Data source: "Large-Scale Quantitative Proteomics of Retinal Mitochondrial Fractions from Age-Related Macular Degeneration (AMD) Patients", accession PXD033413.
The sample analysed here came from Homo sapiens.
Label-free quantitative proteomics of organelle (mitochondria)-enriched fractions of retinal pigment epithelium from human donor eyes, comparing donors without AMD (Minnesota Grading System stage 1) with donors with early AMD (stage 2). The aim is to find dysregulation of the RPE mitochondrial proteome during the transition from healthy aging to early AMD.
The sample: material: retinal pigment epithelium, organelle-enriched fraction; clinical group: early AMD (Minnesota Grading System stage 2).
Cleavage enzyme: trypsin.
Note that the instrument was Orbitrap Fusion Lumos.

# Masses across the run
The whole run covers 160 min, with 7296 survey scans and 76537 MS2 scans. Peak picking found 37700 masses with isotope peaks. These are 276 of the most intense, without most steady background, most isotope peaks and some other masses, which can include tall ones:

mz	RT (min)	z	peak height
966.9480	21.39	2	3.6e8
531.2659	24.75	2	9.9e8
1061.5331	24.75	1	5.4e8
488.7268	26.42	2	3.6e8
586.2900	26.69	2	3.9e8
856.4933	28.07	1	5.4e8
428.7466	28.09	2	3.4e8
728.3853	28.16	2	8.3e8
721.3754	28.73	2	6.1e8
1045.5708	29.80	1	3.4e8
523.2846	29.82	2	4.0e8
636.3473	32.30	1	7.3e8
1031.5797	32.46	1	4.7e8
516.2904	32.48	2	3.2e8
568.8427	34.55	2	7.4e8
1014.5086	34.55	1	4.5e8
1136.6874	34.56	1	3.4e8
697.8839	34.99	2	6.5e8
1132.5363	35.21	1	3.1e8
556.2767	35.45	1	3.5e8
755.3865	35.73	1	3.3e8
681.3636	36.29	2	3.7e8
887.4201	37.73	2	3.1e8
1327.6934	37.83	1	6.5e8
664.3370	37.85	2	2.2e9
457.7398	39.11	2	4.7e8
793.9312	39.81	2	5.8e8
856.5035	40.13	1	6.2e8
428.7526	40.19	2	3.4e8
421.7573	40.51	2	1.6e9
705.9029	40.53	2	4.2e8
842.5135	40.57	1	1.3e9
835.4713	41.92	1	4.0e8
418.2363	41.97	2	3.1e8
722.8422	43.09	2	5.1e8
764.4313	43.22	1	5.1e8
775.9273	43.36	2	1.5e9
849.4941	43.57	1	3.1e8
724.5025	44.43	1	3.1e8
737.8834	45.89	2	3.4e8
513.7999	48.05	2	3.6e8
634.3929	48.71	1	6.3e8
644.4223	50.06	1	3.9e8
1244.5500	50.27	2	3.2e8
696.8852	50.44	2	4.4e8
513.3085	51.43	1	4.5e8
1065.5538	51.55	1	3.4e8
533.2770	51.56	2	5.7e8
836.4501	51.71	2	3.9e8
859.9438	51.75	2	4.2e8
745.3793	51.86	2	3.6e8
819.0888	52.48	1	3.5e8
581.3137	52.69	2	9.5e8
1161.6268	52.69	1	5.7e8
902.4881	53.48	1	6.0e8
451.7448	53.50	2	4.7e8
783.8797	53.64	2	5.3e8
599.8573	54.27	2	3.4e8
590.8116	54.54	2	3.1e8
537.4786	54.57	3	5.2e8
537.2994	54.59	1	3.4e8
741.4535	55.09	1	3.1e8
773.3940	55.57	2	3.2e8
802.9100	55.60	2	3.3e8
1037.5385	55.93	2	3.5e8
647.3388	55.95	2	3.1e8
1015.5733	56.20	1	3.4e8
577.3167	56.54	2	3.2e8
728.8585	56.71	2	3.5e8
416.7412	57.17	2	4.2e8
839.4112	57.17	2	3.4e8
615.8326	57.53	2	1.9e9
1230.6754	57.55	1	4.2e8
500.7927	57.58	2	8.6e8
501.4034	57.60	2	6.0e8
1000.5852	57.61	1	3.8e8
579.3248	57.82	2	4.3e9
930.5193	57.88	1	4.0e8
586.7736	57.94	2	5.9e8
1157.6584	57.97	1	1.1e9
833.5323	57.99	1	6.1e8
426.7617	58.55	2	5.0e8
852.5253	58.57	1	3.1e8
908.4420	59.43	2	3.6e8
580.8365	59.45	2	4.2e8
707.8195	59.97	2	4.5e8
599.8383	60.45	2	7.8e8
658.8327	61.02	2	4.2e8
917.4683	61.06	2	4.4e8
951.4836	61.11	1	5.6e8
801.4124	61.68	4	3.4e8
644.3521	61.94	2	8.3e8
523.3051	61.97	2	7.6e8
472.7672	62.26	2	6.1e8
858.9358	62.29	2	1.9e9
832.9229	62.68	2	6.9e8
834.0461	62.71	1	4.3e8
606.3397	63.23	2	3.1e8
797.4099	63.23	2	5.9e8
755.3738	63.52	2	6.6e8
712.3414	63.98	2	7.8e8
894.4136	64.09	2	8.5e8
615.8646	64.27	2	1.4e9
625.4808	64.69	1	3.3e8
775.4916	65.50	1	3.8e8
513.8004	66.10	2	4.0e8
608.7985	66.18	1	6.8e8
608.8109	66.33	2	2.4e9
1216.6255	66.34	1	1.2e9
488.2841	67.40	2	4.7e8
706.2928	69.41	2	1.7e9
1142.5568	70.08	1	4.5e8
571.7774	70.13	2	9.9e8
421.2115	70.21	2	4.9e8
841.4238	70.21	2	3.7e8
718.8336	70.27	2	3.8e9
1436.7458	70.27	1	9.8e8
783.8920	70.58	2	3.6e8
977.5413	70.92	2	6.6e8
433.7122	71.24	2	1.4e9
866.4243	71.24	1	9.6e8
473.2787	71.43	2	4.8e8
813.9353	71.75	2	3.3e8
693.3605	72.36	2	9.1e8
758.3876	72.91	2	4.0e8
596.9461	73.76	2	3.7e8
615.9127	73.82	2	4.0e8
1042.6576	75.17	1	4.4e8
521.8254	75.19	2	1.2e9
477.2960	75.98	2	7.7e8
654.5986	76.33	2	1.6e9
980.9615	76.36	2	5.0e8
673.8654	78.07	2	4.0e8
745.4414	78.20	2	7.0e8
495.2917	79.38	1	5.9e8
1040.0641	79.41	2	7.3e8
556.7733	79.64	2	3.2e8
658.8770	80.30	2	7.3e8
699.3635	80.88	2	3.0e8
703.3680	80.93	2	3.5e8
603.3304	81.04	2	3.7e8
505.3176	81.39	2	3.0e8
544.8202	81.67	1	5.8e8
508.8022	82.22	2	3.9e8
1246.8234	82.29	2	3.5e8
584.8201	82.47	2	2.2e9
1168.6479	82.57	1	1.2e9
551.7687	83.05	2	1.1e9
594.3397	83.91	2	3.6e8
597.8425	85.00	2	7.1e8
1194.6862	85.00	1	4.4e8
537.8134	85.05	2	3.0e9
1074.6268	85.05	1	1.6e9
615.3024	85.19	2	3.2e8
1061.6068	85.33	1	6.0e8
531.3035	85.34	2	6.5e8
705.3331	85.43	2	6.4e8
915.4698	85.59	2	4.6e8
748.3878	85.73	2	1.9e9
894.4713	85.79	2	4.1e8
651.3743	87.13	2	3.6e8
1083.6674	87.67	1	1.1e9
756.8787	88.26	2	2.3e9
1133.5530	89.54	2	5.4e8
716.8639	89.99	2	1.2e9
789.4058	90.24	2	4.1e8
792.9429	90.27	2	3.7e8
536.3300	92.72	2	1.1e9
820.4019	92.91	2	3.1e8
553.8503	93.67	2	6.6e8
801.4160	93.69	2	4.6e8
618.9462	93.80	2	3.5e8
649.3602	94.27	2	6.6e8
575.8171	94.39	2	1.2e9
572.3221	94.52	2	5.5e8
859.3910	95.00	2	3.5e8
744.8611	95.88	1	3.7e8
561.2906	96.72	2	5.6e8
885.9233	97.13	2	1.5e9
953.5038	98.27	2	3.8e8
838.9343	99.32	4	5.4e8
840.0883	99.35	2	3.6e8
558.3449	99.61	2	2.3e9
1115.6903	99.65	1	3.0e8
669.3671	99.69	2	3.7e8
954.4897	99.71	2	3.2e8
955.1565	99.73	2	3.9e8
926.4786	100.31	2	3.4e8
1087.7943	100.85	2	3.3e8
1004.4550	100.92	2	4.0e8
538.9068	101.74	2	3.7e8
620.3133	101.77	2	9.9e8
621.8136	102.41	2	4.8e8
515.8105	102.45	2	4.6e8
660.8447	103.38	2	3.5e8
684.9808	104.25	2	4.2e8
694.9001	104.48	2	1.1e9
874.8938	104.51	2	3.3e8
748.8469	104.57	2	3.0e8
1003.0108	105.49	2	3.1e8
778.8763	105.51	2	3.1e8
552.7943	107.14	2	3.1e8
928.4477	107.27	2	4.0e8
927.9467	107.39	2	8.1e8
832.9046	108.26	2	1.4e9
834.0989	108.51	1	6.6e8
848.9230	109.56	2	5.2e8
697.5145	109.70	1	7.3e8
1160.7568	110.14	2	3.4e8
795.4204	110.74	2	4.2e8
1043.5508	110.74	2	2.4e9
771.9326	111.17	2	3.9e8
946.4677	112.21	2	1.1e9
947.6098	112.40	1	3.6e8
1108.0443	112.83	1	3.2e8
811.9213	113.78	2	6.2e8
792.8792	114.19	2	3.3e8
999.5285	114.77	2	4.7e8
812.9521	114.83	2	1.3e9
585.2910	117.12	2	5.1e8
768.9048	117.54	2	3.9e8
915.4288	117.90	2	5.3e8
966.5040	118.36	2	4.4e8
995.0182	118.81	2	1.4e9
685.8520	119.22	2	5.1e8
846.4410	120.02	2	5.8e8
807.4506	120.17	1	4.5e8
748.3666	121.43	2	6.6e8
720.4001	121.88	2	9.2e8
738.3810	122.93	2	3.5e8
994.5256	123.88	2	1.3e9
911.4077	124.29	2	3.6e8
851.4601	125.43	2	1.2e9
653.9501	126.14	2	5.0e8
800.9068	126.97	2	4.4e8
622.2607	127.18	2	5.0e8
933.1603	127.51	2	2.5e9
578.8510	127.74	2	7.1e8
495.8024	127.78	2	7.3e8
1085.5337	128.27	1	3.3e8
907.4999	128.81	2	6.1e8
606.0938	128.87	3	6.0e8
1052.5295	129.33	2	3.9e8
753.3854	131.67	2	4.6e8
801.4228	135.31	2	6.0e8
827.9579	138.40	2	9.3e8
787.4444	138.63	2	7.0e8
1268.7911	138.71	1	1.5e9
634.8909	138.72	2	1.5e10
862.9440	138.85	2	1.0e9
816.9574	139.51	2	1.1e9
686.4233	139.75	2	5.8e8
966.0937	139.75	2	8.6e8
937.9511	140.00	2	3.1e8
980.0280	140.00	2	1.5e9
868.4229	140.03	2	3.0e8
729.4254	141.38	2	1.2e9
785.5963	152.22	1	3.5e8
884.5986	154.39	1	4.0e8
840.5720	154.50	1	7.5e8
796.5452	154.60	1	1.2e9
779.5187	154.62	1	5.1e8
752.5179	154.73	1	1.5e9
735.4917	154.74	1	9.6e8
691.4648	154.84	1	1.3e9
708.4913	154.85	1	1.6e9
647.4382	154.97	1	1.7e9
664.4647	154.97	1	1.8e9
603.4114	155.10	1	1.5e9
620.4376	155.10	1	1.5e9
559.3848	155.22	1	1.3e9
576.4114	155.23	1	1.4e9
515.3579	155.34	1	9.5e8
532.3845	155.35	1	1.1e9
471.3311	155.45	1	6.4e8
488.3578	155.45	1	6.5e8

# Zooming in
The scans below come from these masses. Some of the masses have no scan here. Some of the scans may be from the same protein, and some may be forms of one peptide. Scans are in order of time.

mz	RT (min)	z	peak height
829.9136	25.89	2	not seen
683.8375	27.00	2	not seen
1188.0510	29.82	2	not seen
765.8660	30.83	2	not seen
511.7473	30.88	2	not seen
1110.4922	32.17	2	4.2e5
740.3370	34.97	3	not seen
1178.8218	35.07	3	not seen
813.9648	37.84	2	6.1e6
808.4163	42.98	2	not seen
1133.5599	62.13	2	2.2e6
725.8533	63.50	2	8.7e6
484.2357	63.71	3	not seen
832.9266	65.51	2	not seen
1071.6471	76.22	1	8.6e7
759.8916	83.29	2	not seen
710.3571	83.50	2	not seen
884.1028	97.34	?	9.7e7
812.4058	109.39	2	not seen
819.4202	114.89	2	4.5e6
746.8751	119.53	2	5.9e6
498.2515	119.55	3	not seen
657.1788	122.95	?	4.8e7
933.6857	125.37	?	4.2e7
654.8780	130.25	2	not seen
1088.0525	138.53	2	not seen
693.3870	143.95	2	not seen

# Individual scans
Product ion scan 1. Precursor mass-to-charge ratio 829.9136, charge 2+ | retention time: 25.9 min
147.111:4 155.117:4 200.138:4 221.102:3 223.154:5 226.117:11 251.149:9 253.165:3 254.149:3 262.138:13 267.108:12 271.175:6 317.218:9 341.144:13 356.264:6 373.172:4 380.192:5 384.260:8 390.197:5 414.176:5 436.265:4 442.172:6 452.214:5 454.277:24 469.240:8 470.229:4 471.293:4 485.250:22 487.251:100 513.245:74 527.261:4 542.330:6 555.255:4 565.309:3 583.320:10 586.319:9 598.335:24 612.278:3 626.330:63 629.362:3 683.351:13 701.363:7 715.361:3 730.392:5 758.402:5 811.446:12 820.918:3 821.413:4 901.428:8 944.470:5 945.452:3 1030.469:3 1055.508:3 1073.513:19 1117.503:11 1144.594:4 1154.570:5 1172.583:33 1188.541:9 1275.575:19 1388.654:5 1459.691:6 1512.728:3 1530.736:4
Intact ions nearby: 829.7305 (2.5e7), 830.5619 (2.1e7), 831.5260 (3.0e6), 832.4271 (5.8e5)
Matches:
- KAALSASEGEEVPQDK (0.99)
Source protein: Apoptosis-inducing factor 1, mitochondrial (AIFM1, O95831)
Assignments:
147.111,y1
200.138,b2
226.117,internal-PQ
253.165,b3-H2O
254.149,b3-NH3
262.138,y2
271.175,b3
341.144,internal-PQD
356.264,a4
373.172,y3-NH3
384.260,b4
390.197,y3
469.240,y4-H2O
470.229,y4-NH3
471.293,b5
487.251,y4
542.330,b6
586.319,y5
629.362,b7
715.361,y6
758.402,b8
820.918,precursor-H2O++
821.413,precursor-NH3++
901.428,y8
944.470,b10
1030.469,y9
1055.508,b11-H2O
1073.513,b11
1117.503,y10
1154.570,b12-H2O
1172.583,b12
1188.541,y11
1275.575,y12
1388.654,y13
1459.691,y14
1512.728,b15
1530.736,y15

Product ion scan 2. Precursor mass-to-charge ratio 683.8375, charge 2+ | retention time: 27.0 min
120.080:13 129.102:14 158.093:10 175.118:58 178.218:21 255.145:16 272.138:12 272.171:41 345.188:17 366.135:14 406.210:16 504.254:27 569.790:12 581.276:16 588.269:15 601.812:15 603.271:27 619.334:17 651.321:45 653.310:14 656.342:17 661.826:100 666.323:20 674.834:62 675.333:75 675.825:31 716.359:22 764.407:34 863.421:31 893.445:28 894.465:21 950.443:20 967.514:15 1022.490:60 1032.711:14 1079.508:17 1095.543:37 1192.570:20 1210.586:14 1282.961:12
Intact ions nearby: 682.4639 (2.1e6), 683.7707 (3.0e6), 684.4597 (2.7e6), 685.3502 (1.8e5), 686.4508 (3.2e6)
Matches:
- TSREEIFSQNR (0.99)
Source protein: Myosin-14 (MYH14, Q7Z406)
Assignments:
120.080,imm. F
158.093,y1-NH3
175.118,y1
272.138,y2-NH3
345.188,b3
504.254,y4
581.276,y9-NH3++
588.269,b10-NH3++
603.271,b5
651.321,y5
674.834,precursor-H2O++
675.333,precursor-NH3++
716.359,b6
764.407,y6
863.421,b7
893.445,y7
950.443,b8
1022.490,y8
1192.570,b10

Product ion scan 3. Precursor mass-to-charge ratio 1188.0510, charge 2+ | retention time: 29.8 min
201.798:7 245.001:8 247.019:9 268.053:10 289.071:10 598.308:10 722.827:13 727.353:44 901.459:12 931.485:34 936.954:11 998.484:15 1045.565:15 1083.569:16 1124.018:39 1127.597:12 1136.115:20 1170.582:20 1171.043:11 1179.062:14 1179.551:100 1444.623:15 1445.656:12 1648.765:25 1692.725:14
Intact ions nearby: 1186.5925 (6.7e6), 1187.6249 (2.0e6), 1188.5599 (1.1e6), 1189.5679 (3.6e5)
Matches:
- RQAQQDRDEMADEVANGNLSK (0.60)
Source protein: Myosin-14 (MYH14, Q7Z406), if the peptide is right
Assignments:
722.827,b12++
727.353,b6
931.485,y9
998.484,b8
1179.062,precursor-H2O++
1179.551,precursor-NH3++
1444.623,b12
1648.765,y15

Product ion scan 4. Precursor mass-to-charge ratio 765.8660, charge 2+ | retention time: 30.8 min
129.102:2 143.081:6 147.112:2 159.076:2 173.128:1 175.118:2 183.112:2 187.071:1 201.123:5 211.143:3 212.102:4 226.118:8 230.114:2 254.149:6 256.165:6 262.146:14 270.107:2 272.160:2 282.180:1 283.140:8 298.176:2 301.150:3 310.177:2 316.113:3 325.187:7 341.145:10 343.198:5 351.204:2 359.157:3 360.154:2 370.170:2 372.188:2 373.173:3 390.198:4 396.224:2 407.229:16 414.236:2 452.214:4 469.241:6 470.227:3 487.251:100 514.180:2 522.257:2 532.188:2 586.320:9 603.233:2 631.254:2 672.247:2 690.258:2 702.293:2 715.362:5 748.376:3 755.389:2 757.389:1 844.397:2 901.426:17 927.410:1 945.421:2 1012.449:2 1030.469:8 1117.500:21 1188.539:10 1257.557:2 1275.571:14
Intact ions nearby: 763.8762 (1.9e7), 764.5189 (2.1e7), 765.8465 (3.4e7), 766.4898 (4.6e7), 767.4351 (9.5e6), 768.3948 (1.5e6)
Compared with scan 1, this peptide measures about 128.10 Da lighter. The peaks in common include scan 1's y4, y5, y6, y8, y9, y10, y11 and y12. Moved by the same mass: scan 1's b3 to 143.081 (b2 here), b4 to 256.165 (b3 here), b5 to 343.198 (b4 here), b6 to 414.236 (b5 here), b11 to 945.421 (b10 here).
Matches:
- AALSASEGEEVPQDK (0.99)
Source protein: Apoptosis-inducing factor 1, mitochondrial (AIFM1, O95831)
Assignments:
129.102,y1-H2O
143.081,b2
147.112,y1
159.076,internal-SA
173.128,internal-LS-CO
183.112,internal-LS-H2O
187.071,internal-EG
201.123,internal-LS
226.118,internal-PQ
254.149,internal-ALS-H2O
256.165,b3
272.160,internal-ALS
316.113,internal-EGE
325.187,b4-H2O
341.145,internal-PQD
343.198,b4
372.188,y3-H2O
373.173,y3-NH3
390.198,y3
396.224,b5-H2O
414.236,b5
469.241,y4-H2O
470.227,y4-NH3
487.251,y4
586.320,y5
715.362,y6
901.426,y8
927.410,b10-H2O
945.421,b10
1030.469,y9
1117.500,y10
1188.539,y11
1257.557,y12-H2O
1275.571,y12

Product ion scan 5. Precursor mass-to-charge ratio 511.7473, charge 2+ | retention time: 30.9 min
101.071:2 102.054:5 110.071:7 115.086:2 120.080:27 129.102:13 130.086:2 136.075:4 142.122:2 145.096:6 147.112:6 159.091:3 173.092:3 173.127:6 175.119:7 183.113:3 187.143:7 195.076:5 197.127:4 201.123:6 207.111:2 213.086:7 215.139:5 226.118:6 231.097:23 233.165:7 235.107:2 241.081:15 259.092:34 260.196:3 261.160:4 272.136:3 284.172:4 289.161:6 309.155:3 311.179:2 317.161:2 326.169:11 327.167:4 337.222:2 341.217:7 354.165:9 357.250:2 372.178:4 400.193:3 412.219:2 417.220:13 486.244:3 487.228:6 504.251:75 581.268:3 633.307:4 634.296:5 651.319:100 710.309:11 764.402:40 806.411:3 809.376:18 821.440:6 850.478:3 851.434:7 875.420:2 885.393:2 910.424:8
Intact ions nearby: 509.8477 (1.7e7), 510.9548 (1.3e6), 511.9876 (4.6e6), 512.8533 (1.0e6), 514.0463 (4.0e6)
Relative to scan 2, this peptide measures about 344.18 Da lighter. Recurring here: scan 2's y1, y4, y5 and y6. Moved by the same mass: scan 2's b5 to 259.092 (b2 here), b6 to 372.178 (b3 here).
Matches:
- EEIFSQNR (0.99)
Source protein: Myosin-14 (MYH14, Q7Z406)
Assignments:
101.071,imm. Q
102.054,a1
120.080,imm. F
175.119,y1
207.111,internal-FS-CO
231.097,a2
233.165,internal-IF-CO
235.107,internal-FS
241.081,b2-H2O
259.092,b2
261.160,internal-IF
272.136,y2-NH3
289.161,y2
317.161,y5-H2O++
354.165,b3-H2O
372.178,b3
400.193,y3-NH3
417.220,y3
486.244,y4-H2O
487.228,y4-NH3
504.251,y4
633.307,y5-H2O
634.296,y5-NH3
651.319,y5
764.402,y6
Another precursor seems to contribute: LTVEENYR [z=2] - b2 215.139, y4 581.268, y5 710.309, y6 809.376, y7 910.424

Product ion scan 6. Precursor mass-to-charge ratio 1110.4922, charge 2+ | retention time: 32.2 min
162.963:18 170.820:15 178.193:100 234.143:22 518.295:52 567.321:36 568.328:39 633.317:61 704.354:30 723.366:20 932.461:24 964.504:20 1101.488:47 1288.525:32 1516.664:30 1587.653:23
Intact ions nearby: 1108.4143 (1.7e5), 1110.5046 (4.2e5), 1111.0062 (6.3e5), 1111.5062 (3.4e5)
Matches:
- QAQQDRDEMADEVAN(+0.98)GNLSK (0.90)
Source protein: Myosin-14 (MYH14, Q7Z406)
Assignments:
234.143,y2
518.295,y5
633.317,y6
704.354,y7
932.461,y9
1101.488,precursor-H2O++
1288.525,b11
1587.653,b14

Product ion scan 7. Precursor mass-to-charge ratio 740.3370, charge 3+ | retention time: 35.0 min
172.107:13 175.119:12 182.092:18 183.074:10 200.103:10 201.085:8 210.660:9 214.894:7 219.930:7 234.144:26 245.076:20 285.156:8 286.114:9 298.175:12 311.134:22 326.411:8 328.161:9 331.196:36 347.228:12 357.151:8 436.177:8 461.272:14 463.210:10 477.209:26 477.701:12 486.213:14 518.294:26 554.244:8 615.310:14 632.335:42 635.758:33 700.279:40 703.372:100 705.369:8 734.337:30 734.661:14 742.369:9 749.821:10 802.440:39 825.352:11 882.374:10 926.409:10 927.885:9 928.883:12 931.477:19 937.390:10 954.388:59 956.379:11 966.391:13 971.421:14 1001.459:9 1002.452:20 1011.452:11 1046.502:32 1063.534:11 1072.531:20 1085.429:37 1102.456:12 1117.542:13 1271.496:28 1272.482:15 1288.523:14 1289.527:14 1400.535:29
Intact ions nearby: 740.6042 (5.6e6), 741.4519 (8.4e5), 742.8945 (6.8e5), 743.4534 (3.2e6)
Against scan 6, this peptide measures about 0.98 Da lighter. Recurring here: that scan's b11, y2 and y5. Shifted by that mass: that scan's y6 to 632.335, y7 to 703.372, y9 to 931.477.
Matches:
- QAQQDRDEMADEVANGNLSK (0.99)
Source protein: Myosin-14 (MYH14, Q7Z406)
Assignments:
172.107,a2
182.092,b2-H2O
183.074,b2-NH3
200.103,b2
234.144,y2
245.076,internal-DE
285.156,internal-VAN
286.114,internal-NGN
311.134,b3-NH3
328.161,b3
347.228,y3
357.151,internal-ANGN
461.272,y4
477.209,b8-H2O++
477.701,b8-NH3++
486.213,b8++
518.294,y5
615.310,y6-NH3
632.335,y6
635.758,b11-H2O++
700.279,b12-H2O++
703.372,y7
734.337,precursor-H2O+++
734.661,precursor-NH3+++
749.821,b13-H2O++
802.440,y8
825.352,b7-NH3
927.885,b17-H2O++
931.477,y9
954.388,b8-NH3
971.421,b8
1001.459,y18-H2O++
1046.502,y10
1085.429,b9-NH3
1102.456,b9
1117.542,y11
1271.496,b11-NH3
1288.523,b11
1289.527,b11 13C
1400.535,b12-NH3

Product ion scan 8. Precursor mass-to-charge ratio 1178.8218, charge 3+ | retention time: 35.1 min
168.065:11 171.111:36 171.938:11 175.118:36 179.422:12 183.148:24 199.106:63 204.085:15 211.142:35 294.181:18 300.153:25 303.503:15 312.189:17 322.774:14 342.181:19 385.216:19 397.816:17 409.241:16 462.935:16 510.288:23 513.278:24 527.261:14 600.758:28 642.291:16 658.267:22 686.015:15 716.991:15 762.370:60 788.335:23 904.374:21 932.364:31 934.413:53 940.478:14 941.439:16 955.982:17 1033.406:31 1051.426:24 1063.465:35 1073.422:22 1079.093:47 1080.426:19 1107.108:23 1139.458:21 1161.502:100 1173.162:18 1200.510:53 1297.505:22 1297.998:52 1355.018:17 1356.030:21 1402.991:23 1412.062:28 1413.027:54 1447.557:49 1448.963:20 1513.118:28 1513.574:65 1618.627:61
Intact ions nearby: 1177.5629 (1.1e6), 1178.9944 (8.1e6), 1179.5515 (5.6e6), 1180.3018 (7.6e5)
Matches:
- TPTPLMANDSTETSEAGEEEEDHEGDSENKER (0.90)
Source protein: Synaptic vesicle membrane protein VAT-1 homolog-like (VAT1L, Q9HCJ6)
Assignments:
171.111,a2
175.118,y1
199.106,b2
294.181,internal-TPL-H2O
300.153,b3
312.189,internal-TPL
342.181,internal-PLM
409.241,internal-PTPL
510.288,b5
527.261,internal-PLMAN
600.758,y10++
642.291,internal-PLMAND
658.267,y11++
762.370,y6
934.413,y8
941.439,b9
1063.465,y9
1079.093,y29+++
1200.510,y10
1297.505,y23++
1297.998,y23++ 13C
1355.018,y24++
1447.557,y26++

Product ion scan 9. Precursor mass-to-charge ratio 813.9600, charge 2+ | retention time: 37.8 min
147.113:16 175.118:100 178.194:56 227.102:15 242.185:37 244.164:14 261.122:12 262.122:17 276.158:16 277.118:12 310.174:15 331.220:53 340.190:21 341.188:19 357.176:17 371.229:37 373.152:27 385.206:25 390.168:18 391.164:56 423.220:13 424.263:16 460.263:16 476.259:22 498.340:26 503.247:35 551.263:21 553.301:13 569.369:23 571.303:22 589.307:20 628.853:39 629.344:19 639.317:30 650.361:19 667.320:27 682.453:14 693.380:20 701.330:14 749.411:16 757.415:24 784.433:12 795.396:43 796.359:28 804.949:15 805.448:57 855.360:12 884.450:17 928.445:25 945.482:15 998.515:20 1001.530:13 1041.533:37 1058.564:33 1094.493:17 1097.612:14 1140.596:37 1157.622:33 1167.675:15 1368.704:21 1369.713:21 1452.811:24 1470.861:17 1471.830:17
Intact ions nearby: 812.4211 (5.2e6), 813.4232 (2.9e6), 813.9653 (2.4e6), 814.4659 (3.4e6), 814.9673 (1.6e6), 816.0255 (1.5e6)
Matches:
- LKEVVLQVEEERR (0.99)
Source protein: Myosin-14 (MYH14, Q7Z406)
Assignments:
175.118,y1
242.185,b2
331.220,y2
357.176,internal-QVE
371.229,b3
460.263,y3
569.369,b5
571.303,y4-H2O
589.307,y4
628.853,y10++
682.453,b6
693.380,y11++
701.330,y5-NH3
757.415,y12++
804.949,precursor-H2O++
805.448,precursor-NH3++
928.445,y7-NH3
945.482,y7
1041.533,y8-NH3
1058.564,y8
1140.596,y9-NH3
1157.622,y9
1167.675,b10
1368.704,y11-NH3
1369.713,y11-NH3 13C
1452.811,b12

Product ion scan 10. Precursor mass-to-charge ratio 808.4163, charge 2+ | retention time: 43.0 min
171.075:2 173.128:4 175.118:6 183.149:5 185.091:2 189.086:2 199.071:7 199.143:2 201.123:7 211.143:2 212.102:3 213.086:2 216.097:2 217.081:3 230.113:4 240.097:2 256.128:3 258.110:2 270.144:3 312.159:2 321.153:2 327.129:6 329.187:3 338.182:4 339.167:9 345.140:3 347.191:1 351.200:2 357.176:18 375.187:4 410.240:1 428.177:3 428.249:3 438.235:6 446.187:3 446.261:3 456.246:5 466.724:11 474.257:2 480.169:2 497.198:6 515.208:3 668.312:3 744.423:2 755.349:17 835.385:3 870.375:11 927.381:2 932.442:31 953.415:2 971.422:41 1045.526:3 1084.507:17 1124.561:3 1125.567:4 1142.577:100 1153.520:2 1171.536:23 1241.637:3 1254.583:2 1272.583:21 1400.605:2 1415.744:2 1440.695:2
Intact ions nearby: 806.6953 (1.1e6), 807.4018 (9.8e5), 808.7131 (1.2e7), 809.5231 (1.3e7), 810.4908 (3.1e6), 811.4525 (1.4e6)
Matches:
- VTSSVPLPSGSTSSPGR (0.99)
Source protein: Sorting nexin-17 (SNX17, Q15036)
Assignments:
171.075,internal-TS-H2O
173.128,a2
175.118,y1
183.149,internal-PL-CO
185.091,internal-PS
189.086,internal-TS
201.123,b2
211.143,internal-PL
270.144,b3-H2O
347.191,a4
357.176,b4-H2O
375.187,b4
446.261,a5
456.246,b5-H2O
466.724,y10++
474.257,b5
835.385,y9
932.442,y10
1045.526,y11
1124.561,y12-H2O
1125.567,y12-H2O 13C
1142.577,y12
1241.637,y13
Another precursor seems to contribute: DTQTSITDSC(+57.02)AVYR [z=2] - b2 217.081, y2 338.182, b3 345.140, b4 446.187, y5 668.312, y6 755.349, y7 870.375, y8 971.422, y9 1084.507, y10 1171.536, y11 1272.583

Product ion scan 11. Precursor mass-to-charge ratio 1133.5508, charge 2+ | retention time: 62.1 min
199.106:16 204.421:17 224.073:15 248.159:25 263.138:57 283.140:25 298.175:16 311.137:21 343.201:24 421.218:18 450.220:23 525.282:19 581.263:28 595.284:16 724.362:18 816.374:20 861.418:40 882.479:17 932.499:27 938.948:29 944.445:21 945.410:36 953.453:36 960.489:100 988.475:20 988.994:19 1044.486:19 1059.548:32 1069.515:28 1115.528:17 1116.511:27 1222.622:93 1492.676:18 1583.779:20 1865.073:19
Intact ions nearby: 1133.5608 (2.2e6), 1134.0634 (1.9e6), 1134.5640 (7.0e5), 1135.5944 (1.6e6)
Relative to scan 4, the neutral mass is about 735.37 Da heavier. The peaks in common include scan 4's b4 and b10. Moved by the same mass: that scan's y1 to 882.479 (y8 here), y4 to 1222.622 (y11 here).
Matches:
- AALSASEGEEVPQDKAPSHVPF (0.90)
Source protein: Apoptosis-inducing factor 1, mitochondrial (AIFM1, O95831)
Assignments:
263.138,y2
343.201,b4
421.218,internal-PSHV
816.374,b9
882.479,y8
944.445,b19-NH3++
945.410,b10
953.453,y18-H2O++
1044.486,b11
1222.622,y11
1583.779,b16

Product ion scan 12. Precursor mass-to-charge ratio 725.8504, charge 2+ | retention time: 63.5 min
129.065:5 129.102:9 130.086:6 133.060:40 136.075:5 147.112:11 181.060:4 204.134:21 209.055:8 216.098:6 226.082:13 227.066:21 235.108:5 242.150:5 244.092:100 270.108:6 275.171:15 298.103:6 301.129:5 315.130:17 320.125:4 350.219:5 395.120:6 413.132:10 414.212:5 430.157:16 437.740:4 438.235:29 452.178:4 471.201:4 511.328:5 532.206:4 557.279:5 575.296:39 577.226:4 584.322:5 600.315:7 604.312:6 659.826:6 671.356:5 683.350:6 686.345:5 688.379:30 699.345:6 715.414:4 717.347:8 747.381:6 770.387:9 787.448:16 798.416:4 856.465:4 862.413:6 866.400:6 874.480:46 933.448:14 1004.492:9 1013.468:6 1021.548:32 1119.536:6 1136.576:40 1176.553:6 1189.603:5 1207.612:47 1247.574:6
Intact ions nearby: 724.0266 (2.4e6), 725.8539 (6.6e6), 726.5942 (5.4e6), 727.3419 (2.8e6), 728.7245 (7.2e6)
Matches:
- DQADFSVLHYAGK (0.99)
Source protein: Myosin-14 (MYH14, Q7Z406)
Assignments:
129.065,internal-AG
129.102,y1-H2O
130.086,y1-NH3
136.075,imm. Y
147.112,y1
204.134,y2
216.098,a2
226.082,b2-H2O
227.066,b2-NH3
235.108,internal-FS
244.092,b2
275.171,y3
298.103,b3-NH3
301.129,internal-HY
315.130,b3
350.219,internal-VLH
413.132,b4-NH3
414.212,internal-LHY
430.157,b4
437.740,y8++
438.235,y4
575.296,y5
577.226,b5
604.312,y11++
659.826,y12-NH3++
671.356,y6-NH3
688.379,y6
717.347,precursor-NH3++
787.448,y7
856.465,y8-H2O
874.480,y8
1013.468,b9
1021.548,y9
1119.536,y10-NH3
1136.576,y10
1189.603,y11-H2O
1207.612,y11
1247.574,b11

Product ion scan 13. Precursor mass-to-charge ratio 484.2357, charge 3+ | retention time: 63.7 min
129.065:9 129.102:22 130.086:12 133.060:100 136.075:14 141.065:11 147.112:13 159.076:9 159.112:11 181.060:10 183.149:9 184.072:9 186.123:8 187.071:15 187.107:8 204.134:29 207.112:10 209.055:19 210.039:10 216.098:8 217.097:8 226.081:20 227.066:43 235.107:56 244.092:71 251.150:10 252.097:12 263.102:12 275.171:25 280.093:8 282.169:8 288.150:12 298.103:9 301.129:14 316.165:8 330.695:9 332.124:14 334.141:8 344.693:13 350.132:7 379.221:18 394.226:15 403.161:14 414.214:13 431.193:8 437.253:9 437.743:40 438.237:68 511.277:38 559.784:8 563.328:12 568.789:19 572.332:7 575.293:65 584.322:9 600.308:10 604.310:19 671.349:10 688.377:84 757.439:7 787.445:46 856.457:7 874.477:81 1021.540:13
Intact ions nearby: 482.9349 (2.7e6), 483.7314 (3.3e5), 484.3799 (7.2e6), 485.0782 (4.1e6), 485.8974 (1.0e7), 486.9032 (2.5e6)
The same neutral mass as scan 12, in a different charge state and at about the same time. The peaks in common include scan 12's y4, y5, y6, y7, y8, y8++, y9 and y11++.
Matches:
- DQADFSVLHYAGK (0.99)
Source protein: Myosin-14 (MYH14, Q7Z406)
Assignments:
129.065,internal-AG
129.102,y1-H2O
130.086,y1-NH3
136.075,imm. Y
147.112,y1
159.076,internal-AD-CO
186.123,y2-H2O
187.071,internal-AD
187.107,y2-NH3
204.134,y2
207.112,internal-FS-CO
216.098,a2
217.097,internal-FS-H2O
226.081,b2-H2O
227.066,b2-NH3
235.107,internal-FS
244.092,b2
251.150,internal-LH
263.102,internal-DF
275.171,y3
288.150,y5++
298.103,b3-NH3
301.129,internal-HY
332.124,internal-DFS-H2O
334.141,internal-ADF
344.693,y6++
350.132,internal-DFS
394.226,y7++
414.214,internal-LHY
437.253,internal-SVLH
437.743,y8++
438.237,y4
511.277,y9++
559.784,y10-H2O++
568.789,y10++
575.293,y5
604.310,y11++
671.349,y6-NH3
688.377,y6
787.445,y7
874.477,y8
1021.540,y9

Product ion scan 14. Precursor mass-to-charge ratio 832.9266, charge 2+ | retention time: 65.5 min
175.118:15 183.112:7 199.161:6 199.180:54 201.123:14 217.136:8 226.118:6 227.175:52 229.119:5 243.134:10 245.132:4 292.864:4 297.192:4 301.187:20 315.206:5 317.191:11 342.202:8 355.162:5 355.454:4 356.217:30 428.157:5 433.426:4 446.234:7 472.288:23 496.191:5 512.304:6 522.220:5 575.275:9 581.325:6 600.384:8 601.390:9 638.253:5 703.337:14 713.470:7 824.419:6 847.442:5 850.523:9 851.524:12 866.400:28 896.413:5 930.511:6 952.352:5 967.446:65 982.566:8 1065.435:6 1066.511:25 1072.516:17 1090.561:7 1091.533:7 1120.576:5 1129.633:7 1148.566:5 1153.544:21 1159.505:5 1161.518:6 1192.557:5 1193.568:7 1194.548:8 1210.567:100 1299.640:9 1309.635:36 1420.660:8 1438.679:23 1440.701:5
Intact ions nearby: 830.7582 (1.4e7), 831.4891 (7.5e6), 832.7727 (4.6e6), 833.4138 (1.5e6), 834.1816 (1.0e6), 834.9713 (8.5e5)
Matches:
- LLEVGSVTYQEEAAR (0.99)
Source protein: Rho guanine nucleotide exchange factor 37 (ARHGEF37, A1IGU5)
Assignments:
175.118,y1
183.112,internal-VT-H2O
199.180,a2
201.123,internal-VT
227.175,b2
229.119,internal-EV
243.134,internal-LE
317.191,y3
342.202,internal-LEV
356.217,b3
446.234,y4
512.304,b5
522.220,internal-TYQE
575.275,y5
581.325,b6-H2O
703.337,y6
824.419,precursor-NH3++
866.400,y7
967.446,y8
1066.511,y9
1153.544,y10
1192.557,y11-H2O
1193.568,y11-H2O 13C
1210.567,y11
1309.635,y12
1420.660,y13-H2O
1438.679,y13

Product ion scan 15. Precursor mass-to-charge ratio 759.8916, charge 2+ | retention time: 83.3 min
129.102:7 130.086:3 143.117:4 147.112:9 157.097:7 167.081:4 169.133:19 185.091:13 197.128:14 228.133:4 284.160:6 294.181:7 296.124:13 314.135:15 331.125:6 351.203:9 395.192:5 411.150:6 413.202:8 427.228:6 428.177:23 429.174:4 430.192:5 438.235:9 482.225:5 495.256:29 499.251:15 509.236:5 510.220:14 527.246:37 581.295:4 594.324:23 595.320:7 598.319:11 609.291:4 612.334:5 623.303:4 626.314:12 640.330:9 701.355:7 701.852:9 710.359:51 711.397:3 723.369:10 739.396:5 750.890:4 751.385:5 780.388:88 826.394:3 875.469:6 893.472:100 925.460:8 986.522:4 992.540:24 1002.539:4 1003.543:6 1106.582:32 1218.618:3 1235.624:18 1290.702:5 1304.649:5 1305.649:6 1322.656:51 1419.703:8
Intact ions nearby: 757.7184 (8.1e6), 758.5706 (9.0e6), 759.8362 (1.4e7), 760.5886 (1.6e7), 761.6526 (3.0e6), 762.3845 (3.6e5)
Matches:
- VPSENVLGEVGSGFK (0.99)
Source protein: Very long-chain specific acyl-CoA dehydrogenase, mitochondrial (ACADVL, P49748)
Assignments:
129.102,y1-H2O
130.086,y1-NH3
147.112,y1
157.097,internal-VG
167.081,internal-PS-H2O
169.133,a2
185.091,internal-PS
197.128,b2
284.160,b3
294.181,y2
296.124,internal-PSE-H2O
314.135,internal-PSE
331.125,internal-SEN
351.203,y3
395.192,b4-H2O
413.202,b4
428.177,internal-PSEN
430.192,internal-SENV
438.235,y4
495.256,y5
499.251,a5
509.236,b5-H2O
510.220,b5-NH3
527.246,b5
594.324,y6
598.319,a6
609.291,b6-NH3
626.314,b6
640.330,internal-PSENVL
701.355,y14-H2O++
701.852,y14-H2O++ 13C
710.359,y14++
723.369,y7
739.396,b7
750.890,precursor-H2O++
751.385,precursor-NH3++
780.388,y8
875.469,y9-H2O
893.472,y9
925.460,b9
992.540,y10
1106.582,y11
1235.624,y12
1304.649,y13-H2O
1305.649,y13-H2O 13C
1322.656,y13
1419.703,y14

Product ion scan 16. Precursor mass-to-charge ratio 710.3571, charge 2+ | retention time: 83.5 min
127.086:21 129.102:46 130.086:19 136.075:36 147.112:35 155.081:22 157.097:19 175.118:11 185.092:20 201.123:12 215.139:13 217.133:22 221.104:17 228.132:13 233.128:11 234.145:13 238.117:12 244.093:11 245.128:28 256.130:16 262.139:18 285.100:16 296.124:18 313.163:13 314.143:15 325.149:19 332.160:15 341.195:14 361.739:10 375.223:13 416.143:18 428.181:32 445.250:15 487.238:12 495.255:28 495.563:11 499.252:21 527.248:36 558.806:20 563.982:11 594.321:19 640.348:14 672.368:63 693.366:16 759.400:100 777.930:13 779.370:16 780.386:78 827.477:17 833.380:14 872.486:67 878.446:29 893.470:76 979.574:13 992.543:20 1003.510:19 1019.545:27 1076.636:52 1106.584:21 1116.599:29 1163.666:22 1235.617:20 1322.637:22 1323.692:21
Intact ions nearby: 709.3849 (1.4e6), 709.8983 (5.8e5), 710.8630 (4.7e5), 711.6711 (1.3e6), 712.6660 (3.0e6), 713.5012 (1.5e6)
Relative to scan 15, this peptide measures about 99.07 Da lighter. Recurring here: scan 15's y5, y6, y8, y9, y10, y11, y12 and y13. Shifted by that mass: scan 15's b3 to 185.092 (b2 here), b5 to 428.181 (b4 here), b6 to 527.248 (b5 here).
Matches:
- PSENVLGEVGSGFK (0.99)
Source protein: Very long-chain specific acyl-CoA dehydrogenase, mitochondrial (ACADVL, P49748)
Assignments:
129.102,y1-H2O
130.086,y1-NH3
147.112,y1
157.097,a2
185.092,b2
296.124,b3-H2O
428.181,b4
495.255,y5
499.252,a5
527.248,b5
594.321,y6
780.386,y8
893.470,y9
992.543,y10
1106.584,y11
1235.617,y12
1322.637,y13

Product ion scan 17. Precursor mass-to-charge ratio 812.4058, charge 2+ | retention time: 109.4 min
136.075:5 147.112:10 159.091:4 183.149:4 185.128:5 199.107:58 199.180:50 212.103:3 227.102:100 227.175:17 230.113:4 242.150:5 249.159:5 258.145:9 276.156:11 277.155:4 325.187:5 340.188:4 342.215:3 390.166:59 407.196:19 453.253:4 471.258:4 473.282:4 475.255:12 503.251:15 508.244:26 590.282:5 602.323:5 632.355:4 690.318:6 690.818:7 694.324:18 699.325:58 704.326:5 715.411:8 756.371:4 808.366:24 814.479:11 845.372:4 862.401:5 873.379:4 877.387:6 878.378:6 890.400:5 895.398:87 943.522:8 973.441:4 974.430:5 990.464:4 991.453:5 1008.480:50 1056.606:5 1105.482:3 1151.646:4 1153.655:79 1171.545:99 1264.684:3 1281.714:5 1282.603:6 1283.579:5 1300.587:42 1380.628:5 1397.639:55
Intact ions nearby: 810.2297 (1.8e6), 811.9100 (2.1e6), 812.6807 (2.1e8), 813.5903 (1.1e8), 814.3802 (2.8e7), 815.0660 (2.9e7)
Matches:
- ILPEYLSNWTMEK (0.99)
Source protein: Apoptosis-inducing factor 1, mitochondrial (AIFM1, O95831)
Assignments:
136.075,imm. Y
147.112,y1
159.091,imm. W
199.107,internal-PE-CO
199.180,a2
227.102,internal-PE
227.175,b2
249.159,internal-YL-CO
258.145,y2-H2O
276.156,y2
277.155,internal-YL
340.188,internal-LPE
390.166,y3-NH3
407.196,y3
503.251,internal-LPEY
508.244,y4
590.282,internal-PEYLS
690.318,y11-H2O++
690.818,y11-H2O++ 13C
694.324,y5
699.325,y11++
704.326,internal-PEYLSN
808.366,y6
877.387,y7-H2O
878.378,y7-NH3
895.398,y7
990.464,y8-H2O
991.453,y8-NH3
1008.480,y8
1171.545,y9
1300.587,y10
1397.639,y11

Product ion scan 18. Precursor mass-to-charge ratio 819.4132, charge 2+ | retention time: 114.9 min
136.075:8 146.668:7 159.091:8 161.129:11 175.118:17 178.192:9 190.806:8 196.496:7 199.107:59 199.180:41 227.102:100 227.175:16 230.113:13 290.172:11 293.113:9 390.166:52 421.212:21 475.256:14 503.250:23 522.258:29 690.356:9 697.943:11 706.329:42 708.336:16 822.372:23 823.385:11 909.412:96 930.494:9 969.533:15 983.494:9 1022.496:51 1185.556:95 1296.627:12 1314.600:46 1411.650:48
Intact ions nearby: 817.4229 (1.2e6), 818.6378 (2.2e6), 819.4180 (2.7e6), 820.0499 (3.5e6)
Against scan 17, the neutral mass is about 14.01 Da heavier. The peaks in common include scan 17's b2. Moved by the same mass: that scan's y2 to 290.172, y3 to 421.212, y4 to 522.258, y5 to 708.336, y6 to 822.372.
Matches:
- ILPEYLSNWTME(+14.02)K (0.60)
- ILPEYLSNWTMEK(+14.02) (0.25)
These differ only in where the modification sits.
Source protein: Apoptosis-inducing factor 1, mitochondrial (AIFM1, O95831)
Assignments, assuming the first:
136.075,imm. Y
159.091,imm. W
199.107,internal-PE-CO
199.180,a2
227.102,internal-PE
227.175,b2
290.172,y2
293.113,internal-EY
390.166,internal-PEY
421.212,y3
503.250,internal-LPEY
522.258,y4
706.329,y11++
708.336,y5
822.372,y6
909.412,y7
930.494,b8
1022.496,y8
1185.556,y9
1314.600,y10
1411.650,y11

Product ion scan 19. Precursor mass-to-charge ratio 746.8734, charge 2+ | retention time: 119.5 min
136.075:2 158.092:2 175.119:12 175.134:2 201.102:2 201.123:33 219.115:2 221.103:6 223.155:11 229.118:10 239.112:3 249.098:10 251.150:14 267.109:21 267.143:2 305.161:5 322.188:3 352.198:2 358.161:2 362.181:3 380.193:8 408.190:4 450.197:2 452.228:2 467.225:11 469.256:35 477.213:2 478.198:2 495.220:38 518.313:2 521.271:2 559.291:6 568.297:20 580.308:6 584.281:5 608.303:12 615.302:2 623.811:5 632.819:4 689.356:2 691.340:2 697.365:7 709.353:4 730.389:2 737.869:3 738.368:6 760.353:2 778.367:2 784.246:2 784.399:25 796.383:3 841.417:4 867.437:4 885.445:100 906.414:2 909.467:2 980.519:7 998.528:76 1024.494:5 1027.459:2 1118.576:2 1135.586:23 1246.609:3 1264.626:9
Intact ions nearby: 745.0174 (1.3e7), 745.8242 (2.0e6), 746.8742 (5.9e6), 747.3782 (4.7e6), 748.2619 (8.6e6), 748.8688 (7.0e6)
Matches:
- DIEHLTSLDFFR (0.99)
Source protein: Autotaxin (ENPP2, Q13822)
Assignments:
158.092,y1-NH3
175.119,y1
201.123,a2
223.155,internal-HL-CO
229.118,b2
239.112,internal-EH-CO
249.098,internal-EH-H2O
251.150,internal-HL
267.109,internal-EH
305.161,y2-NH3
322.188,y2
352.198,internal-HLT
358.161,b3
362.181,internal-IEH-H2O
380.193,internal-IEH
452.228,y3-NH3
467.225,a4
469.256,y3
477.213,b4-H2O
495.220,b4
559.291,y9-H2O++
568.297,y9++
580.308,a5
584.281,y4
608.303,b5
623.811,y10-H2O++
632.819,y10++
689.356,y11++
691.340,b6-H2O
697.365,y5
709.353,b6
737.869,precursor-H2O++
738.368,precursor-NH3++
778.367,b7-H2O
784.399,y6
796.383,b7
867.437,y7-H2O
885.445,y7
909.467,b8
980.519,y8-H2O
998.528,y8
1024.494,b9
1135.586,y9
1246.609,y10-H2O
1264.626,y10

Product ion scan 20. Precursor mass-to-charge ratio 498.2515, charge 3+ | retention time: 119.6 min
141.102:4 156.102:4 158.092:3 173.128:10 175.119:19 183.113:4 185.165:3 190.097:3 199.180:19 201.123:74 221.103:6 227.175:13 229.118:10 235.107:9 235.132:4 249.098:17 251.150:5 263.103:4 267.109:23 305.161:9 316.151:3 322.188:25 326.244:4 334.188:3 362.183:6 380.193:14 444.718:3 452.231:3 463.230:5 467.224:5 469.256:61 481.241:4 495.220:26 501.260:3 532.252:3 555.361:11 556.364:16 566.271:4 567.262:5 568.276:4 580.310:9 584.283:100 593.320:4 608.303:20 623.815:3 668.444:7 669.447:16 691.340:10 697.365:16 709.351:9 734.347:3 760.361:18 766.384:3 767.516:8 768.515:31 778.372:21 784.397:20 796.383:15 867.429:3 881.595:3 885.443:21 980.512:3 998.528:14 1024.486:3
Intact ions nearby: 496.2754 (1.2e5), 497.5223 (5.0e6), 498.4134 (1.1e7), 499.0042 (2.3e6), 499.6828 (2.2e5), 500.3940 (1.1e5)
Same neutral mass as scan 19, in a different charge state and at about the same time. The peaks in common include scan 19's y1, y2, y3, y4, y5, y6, y7 and y8.
Matches:
- DIEHLTSLDFFR (0.99)
Source protein: Autotaxin (ENPP2, Q13822)
Assignments:
158.092,y1-NH3
175.119,y1
201.123,a2
229.118,b2
235.107,internal-DF-CO
235.132,y3++
249.098,internal-EH-H2O
251.150,internal-HL
263.103,internal-DF
267.109,internal-EH
305.161,y2-NH3
316.151,internal-SLD
322.188,y2
362.183,internal-IEH-H2O
380.193,internal-IEH
452.231,y3-NH3
467.224,a4
469.256,y3
481.241,internal-EHLT
495.220,b4
566.271,y4-H2O
580.310,a5
584.283,y4
608.303,b5
623.815,y10-H2O++
691.340,b6-H2O
697.365,y5
709.351,b6
766.384,y6-H2O
778.372,b7-H2O
784.397,y6
796.383,b7
867.429,y7-H2O
885.443,y7
980.512,y8-H2O
998.528,y8
1024.486,b9

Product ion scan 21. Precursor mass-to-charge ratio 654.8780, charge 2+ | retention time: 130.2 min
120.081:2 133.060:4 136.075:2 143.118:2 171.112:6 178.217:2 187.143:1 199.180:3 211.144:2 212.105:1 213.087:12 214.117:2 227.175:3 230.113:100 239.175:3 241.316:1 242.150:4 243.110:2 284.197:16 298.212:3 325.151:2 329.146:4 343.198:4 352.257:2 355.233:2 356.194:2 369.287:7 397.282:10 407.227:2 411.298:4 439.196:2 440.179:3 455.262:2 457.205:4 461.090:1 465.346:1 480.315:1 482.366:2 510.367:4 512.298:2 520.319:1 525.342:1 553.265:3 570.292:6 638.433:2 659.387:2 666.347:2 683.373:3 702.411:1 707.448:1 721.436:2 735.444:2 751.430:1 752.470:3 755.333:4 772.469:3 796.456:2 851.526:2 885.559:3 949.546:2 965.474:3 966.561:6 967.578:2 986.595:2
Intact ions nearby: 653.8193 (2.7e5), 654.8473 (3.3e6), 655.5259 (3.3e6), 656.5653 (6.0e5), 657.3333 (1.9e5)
Matches:
- VALILQNVDLPN (0.99)
Source protein: 1,4-alpha-glucan-branching enzyme (GBE1, Q04446)
Assignments:
133.060,y1
143.118,a2
171.112,b2
199.180,internal-LI-CO
211.144,internal-LP
212.105,y2-H2O
213.087,y2-NH3
214.117,internal-NV
227.175,internal-LI
230.113,y2
242.150,internal-LQ
243.110,internal-QN
284.197,b3
298.212,internal-ALI
329.146,internal-NVD
343.198,y3
355.233,internal-ILQ
356.194,internal-LQN
369.287,a4
397.282,b4
411.298,internal-ALIL
455.262,internal-LQNV
457.205,internal-QNVD
482.366,a5
510.367,b5
638.433,b6
735.444,b7-NH3
752.470,b7
851.526,b8
949.546,b9-NH3
966.561,b9

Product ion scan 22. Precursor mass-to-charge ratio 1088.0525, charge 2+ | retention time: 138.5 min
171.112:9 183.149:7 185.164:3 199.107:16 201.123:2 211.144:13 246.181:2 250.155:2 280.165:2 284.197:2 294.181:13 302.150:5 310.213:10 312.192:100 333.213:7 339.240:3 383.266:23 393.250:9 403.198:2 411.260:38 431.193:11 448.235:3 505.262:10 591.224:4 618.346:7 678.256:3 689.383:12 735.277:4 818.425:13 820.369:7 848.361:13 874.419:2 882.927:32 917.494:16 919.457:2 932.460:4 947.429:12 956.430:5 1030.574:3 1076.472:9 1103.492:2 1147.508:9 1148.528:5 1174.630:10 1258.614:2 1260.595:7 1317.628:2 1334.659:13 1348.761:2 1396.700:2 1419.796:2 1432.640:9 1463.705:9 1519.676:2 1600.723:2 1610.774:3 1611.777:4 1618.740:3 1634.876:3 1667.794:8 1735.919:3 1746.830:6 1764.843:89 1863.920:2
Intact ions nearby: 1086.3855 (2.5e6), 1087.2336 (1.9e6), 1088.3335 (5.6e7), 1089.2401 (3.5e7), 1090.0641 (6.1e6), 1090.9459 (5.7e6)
Matches:
- TPLVPGFEC(+57.02)SGIVEALGDSVK (0.99)
Source protein: Synaptic vesicle membrane protein VAT-1 homolog-like (VAT1L, Q9HCJ6)
Assignments:
171.112,a2
183.149,internal-PL-CO
199.107,b2
211.144,internal-PL
246.181,y2
284.197,a3
294.181,b3-H2O
302.150,internal-PGF
310.213,internal-PLV
312.192,b3
333.213,y3
383.266,a4
393.250,b4-H2O
411.260,b4
431.193,internal-PGFE
448.235,y4
505.262,y5
591.224,internal-PGFEC(+57.02)
618.346,y6
678.256,internal-PGFEC(+57.02)S
689.383,y7
818.425,y8
874.419,y17-NH3++
882.927,y17++
917.494,y9
932.460,y18++
1030.574,y10
1174.630,y12
1258.614,b12
1317.628,y13-NH3
1334.659,y13
1463.705,y14
1610.774,y15
1611.777,y15 13C
1667.794,y16
1746.830,y17-H2O
1764.843,y17
1863.920,y18

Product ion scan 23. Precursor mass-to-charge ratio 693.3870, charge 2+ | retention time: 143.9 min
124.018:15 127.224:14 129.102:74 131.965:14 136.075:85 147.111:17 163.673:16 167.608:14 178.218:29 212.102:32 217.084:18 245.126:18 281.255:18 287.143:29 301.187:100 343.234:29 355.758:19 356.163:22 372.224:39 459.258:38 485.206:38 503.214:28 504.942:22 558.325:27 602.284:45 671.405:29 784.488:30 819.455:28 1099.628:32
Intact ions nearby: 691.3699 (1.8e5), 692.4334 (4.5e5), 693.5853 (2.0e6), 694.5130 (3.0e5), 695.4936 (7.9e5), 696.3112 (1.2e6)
Matches:
- (+42.01)-MLSEVLLVSAPGK (0.99)
Source protein: Mevalonate kinase (MVK, Q03426)
Assignments:
129.102,y1-H2O
147.111,y1
287.143,b2
301.187,y3
356.163,b3-H2O
372.224,y4
459.258,y5
485.206,b4-H2O
503.214,b4
558.325,y6
602.284,b5
671.405,y7
784.488,y8
1099.628,y11

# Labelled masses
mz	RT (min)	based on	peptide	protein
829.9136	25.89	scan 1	KAALSASEGEEVPQDK	AIFM1
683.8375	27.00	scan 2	TSREEIFSQNR	MYH14
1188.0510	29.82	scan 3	RQAQQDRDEMADEVANGNLSK (uncertain)	MYH14, if the peptide is right
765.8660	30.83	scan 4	AALSASEGEEVPQDK	AIFM1
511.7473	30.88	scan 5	EEIFSQNR	MYH14
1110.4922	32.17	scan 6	QAQQDRDEMADEVAN(+0.98)GNLSK	MYH14
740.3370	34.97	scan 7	QAQQDRDEMADEVANGNLSK	MYH14
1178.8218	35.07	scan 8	TPTPLMANDSTETSEAGEEEEDHEGDSENKER	VAT1L
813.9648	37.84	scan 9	LKEVVLQVEEERR	MYH14
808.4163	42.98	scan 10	VTSSVPLPSGSTSSPGR	SNX17
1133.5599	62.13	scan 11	AALSASEGEEVPQDKAPSHVPF	AIFM1
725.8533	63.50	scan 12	DQADFSVLHYAGK	MYH14
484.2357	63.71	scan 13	DQADFSVLHYAGK	MYH14
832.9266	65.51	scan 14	LLEVGSVTYQEEAAR	ARHGEF37
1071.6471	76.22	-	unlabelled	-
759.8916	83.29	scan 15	VPSENVLGEVGSGFK	ACADVL
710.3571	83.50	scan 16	PSENVLGEVGSGFK	ACADVL
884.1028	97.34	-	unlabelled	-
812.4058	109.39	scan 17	ILPEYLSNWTMEK	AIFM1
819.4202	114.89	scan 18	ILPEYLSNWTME(+14.02)K (site uncertain)	AIFM1
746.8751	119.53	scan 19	DIEHLTSLDFFR	ENPP2
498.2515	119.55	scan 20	DIEHLTSLDFFR	ENPP2
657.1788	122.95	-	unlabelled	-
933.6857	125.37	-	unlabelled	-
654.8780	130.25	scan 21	VALILQNVDLPN	GBE1
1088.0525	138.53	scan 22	TPLVPGFEC(+57.02)SGIVEALGDSVK	VAT1L
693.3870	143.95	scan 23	(+42.01)-MLSEVLLVSAPGK	MVK

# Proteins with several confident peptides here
- Scans 1, 4, 11, 17 and 18: 4 peptides of Apoptosis-inducing factor 1, mitochondrial (AIFM1, O95831). These scans cover residues 112-134 and 343-355 of its 613 residues.
- Scans 2, 5, 6, 7, 9, 12 and 13: 5 peptides of Myosin-14 (MYH14, Q7Z406). These scans cover residues 590-602, 1683-1693, 1722-1741 and 1868-1880 of its 1995 residues. Scan 3 may belong here too.
- Scans 8 and 22: 2 peptides of Synaptic vesicle membrane protein VAT-1 homolog-like (VAT1L, Q9HCJ6). These scans cover residues 98-118 and 383-414 of its 419 residues.
- Scans 15 and 16: 2 peptides of Very long-chain specific acyl-CoA dehydrogenase, mitochondrial (ACADVL, P49748). These scans cover residues 317-331 of its 655 residues.